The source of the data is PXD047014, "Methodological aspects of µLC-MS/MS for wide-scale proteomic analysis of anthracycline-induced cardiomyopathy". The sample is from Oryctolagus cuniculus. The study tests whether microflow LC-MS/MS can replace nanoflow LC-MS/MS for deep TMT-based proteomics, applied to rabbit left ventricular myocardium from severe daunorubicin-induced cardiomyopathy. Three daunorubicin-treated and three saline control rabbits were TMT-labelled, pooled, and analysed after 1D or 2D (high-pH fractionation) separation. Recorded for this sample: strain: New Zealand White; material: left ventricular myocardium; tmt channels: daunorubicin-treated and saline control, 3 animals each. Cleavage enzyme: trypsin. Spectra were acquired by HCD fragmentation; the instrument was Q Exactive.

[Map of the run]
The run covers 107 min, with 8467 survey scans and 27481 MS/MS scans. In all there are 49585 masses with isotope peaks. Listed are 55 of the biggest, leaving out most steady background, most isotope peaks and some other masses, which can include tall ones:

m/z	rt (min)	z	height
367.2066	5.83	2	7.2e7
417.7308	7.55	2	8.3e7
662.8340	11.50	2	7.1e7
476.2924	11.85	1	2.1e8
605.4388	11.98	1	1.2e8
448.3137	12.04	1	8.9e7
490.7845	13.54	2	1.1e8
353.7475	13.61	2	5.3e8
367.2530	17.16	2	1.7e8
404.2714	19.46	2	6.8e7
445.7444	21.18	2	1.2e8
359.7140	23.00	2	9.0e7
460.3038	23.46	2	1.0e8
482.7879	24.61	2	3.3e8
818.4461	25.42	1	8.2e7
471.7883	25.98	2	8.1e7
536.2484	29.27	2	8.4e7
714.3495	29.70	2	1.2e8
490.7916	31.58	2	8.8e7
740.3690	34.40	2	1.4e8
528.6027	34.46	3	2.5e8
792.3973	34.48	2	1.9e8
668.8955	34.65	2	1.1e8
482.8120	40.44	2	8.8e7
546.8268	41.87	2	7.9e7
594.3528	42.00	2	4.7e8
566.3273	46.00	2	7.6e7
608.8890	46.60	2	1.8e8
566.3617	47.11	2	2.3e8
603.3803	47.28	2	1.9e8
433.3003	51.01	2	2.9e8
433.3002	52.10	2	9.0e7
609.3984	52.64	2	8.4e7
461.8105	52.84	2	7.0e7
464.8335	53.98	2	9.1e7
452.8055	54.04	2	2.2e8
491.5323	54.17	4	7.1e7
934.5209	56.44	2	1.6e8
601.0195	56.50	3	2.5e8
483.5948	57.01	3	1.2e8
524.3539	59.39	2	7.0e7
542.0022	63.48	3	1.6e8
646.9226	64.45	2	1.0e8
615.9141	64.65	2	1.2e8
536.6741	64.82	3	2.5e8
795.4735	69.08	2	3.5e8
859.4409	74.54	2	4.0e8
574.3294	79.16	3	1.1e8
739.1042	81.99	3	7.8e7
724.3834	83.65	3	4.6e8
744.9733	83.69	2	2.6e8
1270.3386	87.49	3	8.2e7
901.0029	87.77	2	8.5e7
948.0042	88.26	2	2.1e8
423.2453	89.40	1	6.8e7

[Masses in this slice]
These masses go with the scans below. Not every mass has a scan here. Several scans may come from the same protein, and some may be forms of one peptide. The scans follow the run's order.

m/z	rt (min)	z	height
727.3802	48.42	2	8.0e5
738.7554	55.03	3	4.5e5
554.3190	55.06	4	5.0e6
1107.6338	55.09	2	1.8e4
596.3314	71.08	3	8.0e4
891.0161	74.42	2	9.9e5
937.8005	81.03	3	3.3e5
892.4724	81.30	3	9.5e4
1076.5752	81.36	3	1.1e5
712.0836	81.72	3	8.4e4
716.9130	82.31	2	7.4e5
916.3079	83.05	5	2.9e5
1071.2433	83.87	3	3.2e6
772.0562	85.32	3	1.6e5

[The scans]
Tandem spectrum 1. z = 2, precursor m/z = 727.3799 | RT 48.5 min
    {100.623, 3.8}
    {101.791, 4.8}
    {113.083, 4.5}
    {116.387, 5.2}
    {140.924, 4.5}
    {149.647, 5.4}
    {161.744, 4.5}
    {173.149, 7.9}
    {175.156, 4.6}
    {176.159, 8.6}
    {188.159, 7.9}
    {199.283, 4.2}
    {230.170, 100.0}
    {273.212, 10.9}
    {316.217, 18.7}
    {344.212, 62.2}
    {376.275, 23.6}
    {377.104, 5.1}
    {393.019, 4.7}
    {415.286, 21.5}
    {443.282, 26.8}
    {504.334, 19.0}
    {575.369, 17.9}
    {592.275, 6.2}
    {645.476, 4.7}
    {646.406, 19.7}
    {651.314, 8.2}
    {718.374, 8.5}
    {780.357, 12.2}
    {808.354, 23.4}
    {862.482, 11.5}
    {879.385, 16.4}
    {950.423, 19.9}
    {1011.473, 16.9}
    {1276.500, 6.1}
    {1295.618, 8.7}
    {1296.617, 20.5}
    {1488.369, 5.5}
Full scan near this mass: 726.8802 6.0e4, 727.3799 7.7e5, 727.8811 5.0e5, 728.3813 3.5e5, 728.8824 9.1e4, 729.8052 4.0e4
Ions assigned: 376.275 (y1 +K(tmt)); 504.334 (y2 +Q); 575.369 (y3 +A); 646.406 (y4 +A); 862.482 (y6 +SE); 1011.473 (y7 +C(mmts)); 344.212 (b1 +(tmt)-N); 443.282 (b2 +V); 592.275 (b3 +C(mmts)); 808.354 (b5 +SE); 879.385 (b6 +A); 950.423 (b7 +A); 316.217 (a1); 415.286 (a2); 780.357 (a5); 718.374 (precursor-H2O^2); 230.170 (intact tag)
Call: (tmt)-NVC(mmts)SEAAQK(tmt) - high

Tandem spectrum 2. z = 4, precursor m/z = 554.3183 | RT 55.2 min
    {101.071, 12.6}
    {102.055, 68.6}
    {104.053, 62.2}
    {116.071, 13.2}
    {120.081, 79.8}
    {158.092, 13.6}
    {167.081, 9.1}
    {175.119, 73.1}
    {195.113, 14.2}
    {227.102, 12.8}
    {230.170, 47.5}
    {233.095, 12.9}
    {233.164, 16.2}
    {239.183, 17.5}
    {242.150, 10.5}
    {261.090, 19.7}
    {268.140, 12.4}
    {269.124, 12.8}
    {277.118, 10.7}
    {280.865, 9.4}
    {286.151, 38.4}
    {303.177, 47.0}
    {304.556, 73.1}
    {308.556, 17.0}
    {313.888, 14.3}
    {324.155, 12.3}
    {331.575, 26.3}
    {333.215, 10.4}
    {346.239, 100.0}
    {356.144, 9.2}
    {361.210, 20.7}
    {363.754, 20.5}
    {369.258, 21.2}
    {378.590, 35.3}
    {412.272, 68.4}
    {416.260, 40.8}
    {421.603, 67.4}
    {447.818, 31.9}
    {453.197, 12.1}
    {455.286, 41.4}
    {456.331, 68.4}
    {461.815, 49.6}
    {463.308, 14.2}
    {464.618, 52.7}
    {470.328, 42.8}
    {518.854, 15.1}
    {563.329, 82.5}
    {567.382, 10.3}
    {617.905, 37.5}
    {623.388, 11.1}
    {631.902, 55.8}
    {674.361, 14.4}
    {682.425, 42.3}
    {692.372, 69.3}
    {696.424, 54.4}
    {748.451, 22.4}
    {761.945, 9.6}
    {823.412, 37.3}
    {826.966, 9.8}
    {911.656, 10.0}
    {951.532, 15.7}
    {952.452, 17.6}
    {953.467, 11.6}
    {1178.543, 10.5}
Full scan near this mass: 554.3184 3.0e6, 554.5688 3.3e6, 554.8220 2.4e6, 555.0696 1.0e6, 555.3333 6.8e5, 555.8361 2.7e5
Ions assigned: 175.119 (y1 +R); 303.177 (y2 +Q); 416.260 (y3 +I); 563.329 (y4 +F); 692.372 (y5 +E); 823.412 (y6 +M); 952.452 (y7 +E); 1178.543 (y9 +PE); 280.865 (b3^3 +(tmt)-RK(tmt)P); 470.328 (b4^2 +V); 313.888 (b4^3); 518.854 (b5^2 +P); 346.239 (b5^3); 567.382 (b6^2 +P); 378.590 (b6^3); 631.902 (b7^2 +E); 421.603 (b7^3); 696.424 (b8^2 +E); 464.618 (b8^3); 761.945 (b9^2 +M); 158.092 (y1-NH3); 286.151 (y2-NH3); 674.361 (y5-H2O); 363.754 (b2-NH3^2); 461.815 (b4-NH3^2); 623.388 (b7-NH3^2); 195.113 (internal PP); 227.102 (internal PE); 233.095 (internal EM-CO); 242.150 (internal IQ); 261.090 (internal EM); 277.118 (internal EF); 324.155 (internal PPE); 356.144 (internal PEE); 453.197 (internal PPEE); 101.071 (immonium Q); 102.055 (immonium E); 104.053 (immonium M); 120.081 (immonium F); 230.170 (intact tag)
Call: (tmt)-RK(tmt)PVPPEEMEFIQR - high

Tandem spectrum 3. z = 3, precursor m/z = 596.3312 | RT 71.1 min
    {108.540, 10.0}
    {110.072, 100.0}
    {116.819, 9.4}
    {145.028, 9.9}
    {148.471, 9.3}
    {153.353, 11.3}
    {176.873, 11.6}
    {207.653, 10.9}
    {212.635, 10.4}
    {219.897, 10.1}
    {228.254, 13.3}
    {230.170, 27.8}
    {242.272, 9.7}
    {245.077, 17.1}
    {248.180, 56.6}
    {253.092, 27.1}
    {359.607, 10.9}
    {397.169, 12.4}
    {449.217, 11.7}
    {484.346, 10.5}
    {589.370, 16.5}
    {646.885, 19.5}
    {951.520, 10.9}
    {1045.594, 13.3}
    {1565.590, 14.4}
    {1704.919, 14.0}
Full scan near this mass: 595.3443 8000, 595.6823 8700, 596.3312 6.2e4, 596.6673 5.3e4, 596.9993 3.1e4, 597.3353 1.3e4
Ions assigned: no ion series assigned
Call: none found

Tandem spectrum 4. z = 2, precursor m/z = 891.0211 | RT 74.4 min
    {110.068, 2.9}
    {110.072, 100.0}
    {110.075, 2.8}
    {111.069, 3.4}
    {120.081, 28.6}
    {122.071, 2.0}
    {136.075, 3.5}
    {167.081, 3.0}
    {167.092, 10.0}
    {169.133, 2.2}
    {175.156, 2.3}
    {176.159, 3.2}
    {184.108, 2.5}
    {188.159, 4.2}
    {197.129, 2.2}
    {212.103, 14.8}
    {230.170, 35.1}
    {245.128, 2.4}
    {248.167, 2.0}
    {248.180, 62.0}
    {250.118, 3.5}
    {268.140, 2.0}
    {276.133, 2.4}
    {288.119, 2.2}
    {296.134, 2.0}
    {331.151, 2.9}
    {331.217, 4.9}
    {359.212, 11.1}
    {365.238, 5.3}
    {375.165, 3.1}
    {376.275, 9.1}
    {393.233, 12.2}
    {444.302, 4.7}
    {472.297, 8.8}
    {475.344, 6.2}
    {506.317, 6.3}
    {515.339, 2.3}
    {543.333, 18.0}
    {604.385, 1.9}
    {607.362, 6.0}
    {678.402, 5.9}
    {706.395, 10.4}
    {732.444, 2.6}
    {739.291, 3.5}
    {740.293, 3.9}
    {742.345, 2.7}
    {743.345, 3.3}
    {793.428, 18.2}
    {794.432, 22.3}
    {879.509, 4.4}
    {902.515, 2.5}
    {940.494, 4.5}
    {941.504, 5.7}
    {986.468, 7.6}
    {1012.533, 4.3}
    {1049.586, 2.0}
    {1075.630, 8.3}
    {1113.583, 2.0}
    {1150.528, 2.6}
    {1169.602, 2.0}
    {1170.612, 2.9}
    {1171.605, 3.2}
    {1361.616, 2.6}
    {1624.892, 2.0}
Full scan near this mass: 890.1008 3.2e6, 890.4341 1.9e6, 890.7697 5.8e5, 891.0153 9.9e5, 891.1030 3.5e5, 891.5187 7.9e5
Ions assigned: 376.275 (y1 +K(tmt)); 475.344 (y2 +V); 604.385 (y3 +E); 732.444 (y4 +Q); 879.509 (y5 +F); 1075.630 (y7 +PV); 359.212 (b1 +(tmt)-E); 472.297 (b2 +L); 543.333 (b3 +A); 706.395 (b4 +Y); 902.515 (b6 +PV); 1049.586 (b7 +F); 331.217 (a1); 444.302 (a2); 515.339 (a3); 678.402 (a4); 120.081 (immonium F); 136.075 (immonium Y); 230.170 (intact tag)
Call: (tmt)-ELAYPVFQEVK(tmt) - fairly high

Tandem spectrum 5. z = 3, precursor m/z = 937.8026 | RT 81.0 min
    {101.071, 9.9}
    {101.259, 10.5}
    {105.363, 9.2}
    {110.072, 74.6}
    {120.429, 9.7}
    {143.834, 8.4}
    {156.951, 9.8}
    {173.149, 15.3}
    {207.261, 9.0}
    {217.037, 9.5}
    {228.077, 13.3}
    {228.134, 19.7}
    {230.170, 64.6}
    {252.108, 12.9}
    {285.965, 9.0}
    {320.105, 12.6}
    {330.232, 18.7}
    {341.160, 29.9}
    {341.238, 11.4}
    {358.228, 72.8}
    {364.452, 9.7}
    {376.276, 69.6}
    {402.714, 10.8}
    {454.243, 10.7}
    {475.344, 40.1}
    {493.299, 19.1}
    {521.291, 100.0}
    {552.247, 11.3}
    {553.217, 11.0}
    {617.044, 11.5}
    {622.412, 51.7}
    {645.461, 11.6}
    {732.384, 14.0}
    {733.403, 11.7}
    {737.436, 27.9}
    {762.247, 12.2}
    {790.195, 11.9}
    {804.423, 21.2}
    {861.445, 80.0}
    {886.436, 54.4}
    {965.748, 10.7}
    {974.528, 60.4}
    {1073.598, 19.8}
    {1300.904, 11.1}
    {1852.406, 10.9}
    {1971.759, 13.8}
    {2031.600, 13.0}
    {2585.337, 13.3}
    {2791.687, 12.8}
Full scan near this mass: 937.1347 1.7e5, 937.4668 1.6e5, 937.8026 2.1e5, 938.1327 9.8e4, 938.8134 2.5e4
Ions assigned: 376.276 (y1 +K(tmt)); 475.344 (y2 +V); 622.412 (y3 +F); 737.436 (y4 +D); 886.436 (y5 +C(mmts)); 358.228 (b1 +(tmt)-Q); 521.291 (b2 +Y); 804.423 (b4 +PW); 861.445 (b5 +G); 974.528 (b6 +I); 1073.598 (b7 +V); 330.232 (a1); 493.299 (a2); 228.134 (internal VQ); 252.108 (internal NH); 341.160 (internal PWG); 454.243 (internal PWGI); 101.071 (immonium Q); 110.072 (immonium H); 230.170 (intact tag)
Call: (tmt)-QYPWGIVQVENENHC(mmts)DFVK(tmt) with an M+2 precursor - high

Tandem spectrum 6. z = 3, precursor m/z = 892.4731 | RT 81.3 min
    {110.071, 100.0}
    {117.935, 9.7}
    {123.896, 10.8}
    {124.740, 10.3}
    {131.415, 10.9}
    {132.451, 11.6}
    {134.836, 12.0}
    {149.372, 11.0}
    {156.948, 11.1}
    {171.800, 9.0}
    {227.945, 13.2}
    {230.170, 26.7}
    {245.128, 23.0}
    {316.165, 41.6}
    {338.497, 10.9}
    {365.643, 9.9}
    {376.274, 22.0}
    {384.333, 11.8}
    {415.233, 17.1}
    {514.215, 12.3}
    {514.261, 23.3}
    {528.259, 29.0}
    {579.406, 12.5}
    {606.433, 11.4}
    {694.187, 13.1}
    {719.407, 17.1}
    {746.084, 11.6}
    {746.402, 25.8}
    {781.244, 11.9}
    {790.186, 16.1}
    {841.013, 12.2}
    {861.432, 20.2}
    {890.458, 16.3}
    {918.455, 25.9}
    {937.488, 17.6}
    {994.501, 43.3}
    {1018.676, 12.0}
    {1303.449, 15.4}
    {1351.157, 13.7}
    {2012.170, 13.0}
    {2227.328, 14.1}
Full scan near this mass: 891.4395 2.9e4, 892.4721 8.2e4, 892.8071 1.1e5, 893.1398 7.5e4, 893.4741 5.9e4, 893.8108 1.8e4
Ions assigned: 376.274 (y1 +K(tmt)); 719.407 (y4 +DEV); 937.488 (y6 +SM); 994.501 (y7 +G); 746.402 (b5); 861.432 (b6 +N(deam)); 918.455 (b7 +G); 528.259 (b8^2 +H); 890.458 (a7); 316.165 (internal PFA); 415.233 (internal PFAV); 110.071 (immonium H); 230.170 (intact tag)
Call: (tmt)-VNTAMN(deam)GHLPFAVVGSMDEVK(tmt) - fairly high

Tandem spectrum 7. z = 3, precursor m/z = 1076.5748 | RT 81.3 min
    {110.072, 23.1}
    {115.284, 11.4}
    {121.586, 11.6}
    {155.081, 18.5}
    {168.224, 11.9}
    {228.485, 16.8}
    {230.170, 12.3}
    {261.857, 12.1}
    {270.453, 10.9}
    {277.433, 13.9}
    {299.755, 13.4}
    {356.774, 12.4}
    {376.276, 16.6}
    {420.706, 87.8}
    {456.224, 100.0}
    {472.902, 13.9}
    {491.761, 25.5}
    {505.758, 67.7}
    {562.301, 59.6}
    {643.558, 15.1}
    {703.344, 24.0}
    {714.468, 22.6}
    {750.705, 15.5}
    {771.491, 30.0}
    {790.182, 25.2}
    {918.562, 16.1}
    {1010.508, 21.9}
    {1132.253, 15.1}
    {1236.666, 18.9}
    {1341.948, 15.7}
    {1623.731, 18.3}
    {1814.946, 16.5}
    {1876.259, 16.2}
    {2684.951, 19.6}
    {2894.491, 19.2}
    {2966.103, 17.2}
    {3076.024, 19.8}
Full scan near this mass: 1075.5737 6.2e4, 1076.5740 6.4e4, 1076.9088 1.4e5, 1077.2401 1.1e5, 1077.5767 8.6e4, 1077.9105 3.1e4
Ions assigned: 376.276 (y1 +K(tmt)); 714.468 (y4 +PQL); 771.491 (y5 +G); 918.562 (y6 +F); 703.344 (b5); 420.706 (b6^2 +H); 456.224 (b7^2 +A); 1010.508 (b8 +V); 505.758 (b8^2); 562.301 (b9^2 +L); 1236.666 (b10 +L); 1814.946 (y16-CH4SO); 155.081 (internal PG); 110.072 (immonium H); 230.170 (intact tag)
Call: (tmt)-TGEGEHAVLLLPGM(ox)LGSGETDFGPQLK(tmt) - fairly high

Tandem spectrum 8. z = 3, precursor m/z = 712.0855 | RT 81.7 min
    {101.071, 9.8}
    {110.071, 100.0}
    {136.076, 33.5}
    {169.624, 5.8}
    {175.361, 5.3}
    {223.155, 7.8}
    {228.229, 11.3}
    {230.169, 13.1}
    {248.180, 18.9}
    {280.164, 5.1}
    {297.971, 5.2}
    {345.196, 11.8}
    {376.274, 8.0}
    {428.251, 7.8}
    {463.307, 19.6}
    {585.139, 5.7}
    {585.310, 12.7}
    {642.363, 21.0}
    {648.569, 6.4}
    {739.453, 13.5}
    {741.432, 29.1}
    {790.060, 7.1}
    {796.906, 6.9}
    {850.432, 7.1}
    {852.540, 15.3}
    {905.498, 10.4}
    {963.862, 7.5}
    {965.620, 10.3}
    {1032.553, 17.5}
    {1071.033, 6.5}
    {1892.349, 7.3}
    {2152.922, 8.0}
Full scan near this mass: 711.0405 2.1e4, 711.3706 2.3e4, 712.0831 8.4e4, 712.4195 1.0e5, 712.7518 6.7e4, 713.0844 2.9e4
Ions assigned: 376.274 (y1 +K(tmt)); 463.307 (y2 +S); 739.453 (y4 +YL); 852.540 (y5 +L); 965.620 (y6 +L); 345.196 (b1 +(tmt)-D); 642.363 (b4 +PSL); 741.432 (b5 +V); 1032.553 (b7 +YQ); 585.310 (b8^2 +H); 223.155 (y2-H2O^2); 101.071 (immonium Q); 110.071 (immonium H); 136.076 (immonium Y); 230.169 (intact tag)
Call: (tmt)-DPSLVYQHLLYLSK(tmt) - high

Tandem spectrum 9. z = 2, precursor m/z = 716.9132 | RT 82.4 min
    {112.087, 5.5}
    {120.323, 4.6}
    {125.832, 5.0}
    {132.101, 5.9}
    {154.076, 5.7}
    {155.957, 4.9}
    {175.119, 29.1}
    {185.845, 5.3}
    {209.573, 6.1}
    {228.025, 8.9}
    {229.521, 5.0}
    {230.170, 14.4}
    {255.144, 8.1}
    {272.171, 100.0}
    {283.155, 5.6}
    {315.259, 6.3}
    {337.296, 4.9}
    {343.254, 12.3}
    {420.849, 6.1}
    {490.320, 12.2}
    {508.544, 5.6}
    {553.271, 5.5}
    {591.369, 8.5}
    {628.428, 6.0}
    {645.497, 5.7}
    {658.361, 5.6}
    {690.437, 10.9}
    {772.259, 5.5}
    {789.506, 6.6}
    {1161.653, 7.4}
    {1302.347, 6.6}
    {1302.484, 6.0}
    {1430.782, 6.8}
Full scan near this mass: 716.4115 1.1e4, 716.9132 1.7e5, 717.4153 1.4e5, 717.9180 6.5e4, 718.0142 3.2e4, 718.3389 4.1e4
Ions assigned: 175.119 (y1 +R); 272.171 (y2 +P); 343.254 (b1 +(tmt)-L); 490.320 (b2 +F); 591.369 (b3 +T); 690.437 (b4 +V); 789.506 (b5 +V); 1161.653 (b8 +AWD); 255.144 (y2-NH3); 315.259 (a1); 112.087 (immonium R-NH3); 230.170 (intact tag)
Call: (tmt)-LFTVVAWDPR - high

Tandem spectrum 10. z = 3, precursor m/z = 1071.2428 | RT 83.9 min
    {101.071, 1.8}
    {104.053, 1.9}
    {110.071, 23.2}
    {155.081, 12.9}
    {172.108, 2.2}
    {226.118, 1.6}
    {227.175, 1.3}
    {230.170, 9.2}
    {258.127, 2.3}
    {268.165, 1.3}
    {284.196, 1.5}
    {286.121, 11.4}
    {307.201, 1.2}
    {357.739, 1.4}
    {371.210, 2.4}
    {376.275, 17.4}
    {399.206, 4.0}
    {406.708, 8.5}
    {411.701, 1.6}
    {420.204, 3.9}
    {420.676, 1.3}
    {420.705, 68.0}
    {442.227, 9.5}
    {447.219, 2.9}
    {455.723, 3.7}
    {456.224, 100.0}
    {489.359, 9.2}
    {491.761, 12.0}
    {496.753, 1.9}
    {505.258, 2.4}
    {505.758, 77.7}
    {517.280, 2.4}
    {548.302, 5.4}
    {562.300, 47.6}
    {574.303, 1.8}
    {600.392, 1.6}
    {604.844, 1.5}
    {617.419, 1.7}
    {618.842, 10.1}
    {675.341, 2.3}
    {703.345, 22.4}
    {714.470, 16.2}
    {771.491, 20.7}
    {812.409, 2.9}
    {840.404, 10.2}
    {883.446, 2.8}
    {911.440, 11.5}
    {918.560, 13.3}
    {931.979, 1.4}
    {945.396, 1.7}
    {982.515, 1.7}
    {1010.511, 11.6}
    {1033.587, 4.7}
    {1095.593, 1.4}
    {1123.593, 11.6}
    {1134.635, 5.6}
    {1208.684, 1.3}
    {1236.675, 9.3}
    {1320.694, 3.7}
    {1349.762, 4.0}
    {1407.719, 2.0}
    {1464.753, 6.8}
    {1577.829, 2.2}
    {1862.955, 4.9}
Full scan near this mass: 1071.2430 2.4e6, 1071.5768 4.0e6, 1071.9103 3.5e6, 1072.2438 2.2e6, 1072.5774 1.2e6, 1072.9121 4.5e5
Relative to scan 7, the neutral mass is about 16.00 Da lighter. The peaks in common include that scan's b8, b8^2, b9^2, b10, y1, y4, y5 and y6.
Ions assigned: 376.275 (y1 +K(tmt)); 489.359 (y2 +L); 617.419 (y3 +Q); 714.470 (y4 +P); 357.739 (y4^2); 771.491 (y5 +G); 918.560 (y6 +F); 1033.587 (y7 +D); 1134.635 (y8 +T); 1320.694 (y10 +GE); 1407.719 (y11 +S); 1464.753 (y12 +G); 1577.829 (y13 +L); 883.446 (y15^2 +GM); 1862.955 (y16 +P); 931.979 (y16^2); 517.280 (b3 +(tmt)-TGE); 574.303 (b4 +G); 703.345 (b5 +E); 840.404 (b6 +H); 420.705 (b6^2); 911.440 (b7 +A); 456.224 (b7^2); 1010.511 (b8 +V); 505.758 (b8^2); 1123.593 (b9 +L); 562.300 (b9^2); 1236.675 (b10 +L); 618.842 (b10^2); 1349.762 (b11 +L); 600.392 (y3-NH3); 411.701 (b6-H2O^2); 447.219 (b7-H2O^2); 496.753 (b8-H2O^2); 812.409 (a6); 982.515 (a8); 1095.593 (a9); 1208.684 (a10); 155.081 (internal PG); 226.118 (internal PQ); 227.175 (internal LL); 268.165 (internal LPG); 284.196 (internal AVL); 286.121 (internal PGM); 399.206 (internal LPGM); 101.071 (immonium Q); 104.053 (immonium M); 110.071 (immonium H); 230.170 (intact tag)
Call: (tmt)-TGEGEHAVLLLPGMLGSGETDFGPQLK(tmt) - high

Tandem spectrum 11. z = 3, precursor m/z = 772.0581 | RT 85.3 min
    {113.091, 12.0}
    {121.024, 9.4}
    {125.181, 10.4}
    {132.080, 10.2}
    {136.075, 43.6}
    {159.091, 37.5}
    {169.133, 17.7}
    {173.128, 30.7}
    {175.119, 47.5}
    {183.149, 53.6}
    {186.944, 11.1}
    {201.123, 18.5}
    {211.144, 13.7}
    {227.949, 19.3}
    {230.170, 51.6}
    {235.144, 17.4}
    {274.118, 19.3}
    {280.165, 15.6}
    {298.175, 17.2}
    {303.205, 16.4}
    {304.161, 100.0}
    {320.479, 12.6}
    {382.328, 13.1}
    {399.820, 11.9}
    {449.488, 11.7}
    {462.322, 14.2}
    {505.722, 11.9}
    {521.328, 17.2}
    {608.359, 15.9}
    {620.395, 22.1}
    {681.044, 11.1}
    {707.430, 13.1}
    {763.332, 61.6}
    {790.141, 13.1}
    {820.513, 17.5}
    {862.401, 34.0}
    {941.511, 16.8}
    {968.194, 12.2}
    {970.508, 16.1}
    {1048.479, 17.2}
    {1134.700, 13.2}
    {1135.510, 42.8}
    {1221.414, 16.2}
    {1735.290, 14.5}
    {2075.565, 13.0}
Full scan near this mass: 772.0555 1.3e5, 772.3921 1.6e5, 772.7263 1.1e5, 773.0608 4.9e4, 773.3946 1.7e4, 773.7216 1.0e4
Ions assigned: 175.119 (y1 +R); 304.161 (y2 +E); 763.332 (y6); 862.401 (y7 +V); 1048.479 (y8 +W); 1135.510 (y9 +S); 620.395 (b3 +VYK(tmt)); 707.430 (b4 +S); 820.513 (b5 +L); 235.144 (a2); 173.128 (internal SL-CO); 183.149 (internal PI-CO); 201.123 (internal SL); 211.144 (internal PI); 274.118 (internal SW); 280.165 (internal PIS-H2O); 298.175 (internal PIS); 521.328 (internal YK(tmt)); 608.359 (internal YK(tmt)S); 136.075 (immonium Y); 159.091 (immonium W); 230.170 (intact tag)
Call: VYK(tmt)SLC(mmts)PISWVSAWDER - high

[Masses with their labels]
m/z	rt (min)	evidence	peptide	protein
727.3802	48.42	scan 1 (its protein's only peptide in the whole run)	(tmt)-NVC(mmts)SEAAQK(tmt)	RPE (rests on one peptide)
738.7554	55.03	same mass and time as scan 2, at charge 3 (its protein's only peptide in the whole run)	(tmt)-RK(tmt)PVPPEEMEFIQR	KGD4 (rests on one peptide)
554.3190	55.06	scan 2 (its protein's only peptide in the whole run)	(tmt)-RK(tmt)PVPPEEMEFIQR	KGD4 (rests on one peptide)
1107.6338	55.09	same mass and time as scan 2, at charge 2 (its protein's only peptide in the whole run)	(tmt)-RK(tmt)PVPPEEMEFIQR	KGD4 (rests on one peptide)
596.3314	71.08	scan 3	not assigned	-
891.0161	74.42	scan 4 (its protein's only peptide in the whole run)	(tmt)-ELAYPVFQEVK(tmt)	WARS2 (rests on one peptide)
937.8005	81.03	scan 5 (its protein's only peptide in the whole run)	(tmt)-QYPWGIVQVENENHC(mmts)DFVK(tmt) with an M+2 precursor	SEPTIN10 (rests on one peptide)
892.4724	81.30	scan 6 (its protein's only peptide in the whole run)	(tmt)-VNTAMN(deam)GHLPFAVVGSMDEVK(tmt)	SEPTIN10 (rests on one peptide)
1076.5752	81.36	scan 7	(tmt)-TGEGEHAVLLLPGM(ox)LGSGETDFGPQLK(tmt)	BPHL
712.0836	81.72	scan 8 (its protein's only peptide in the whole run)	(tmt)-DPSLVYQHLLYLSK(tmt)	SPAG1 (rests on one peptide)
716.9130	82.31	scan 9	(tmt)-LFTVVAWDPR	BPHL
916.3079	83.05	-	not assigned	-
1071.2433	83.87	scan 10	(tmt)-TGEGEHAVLLLPGMLGSGETDFGPQLK(tmt)	BPHL
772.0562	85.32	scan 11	VYK(tmt)SLC(mmts)PISWVSAWDER	UPK1A

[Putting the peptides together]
- Scans 5 and 6: 2 peptides of Septin (SEPTIN10, G1SR49). These scans cover residues 234-254 and 264-282 of its 439 residues.
- Scans 7, 9 and 10: 2 peptides of Biphenyl hydrolase like (BPHL, A0A5F9DHE0). These scans cover residues 90-116 and 122-131 of its 325 residues.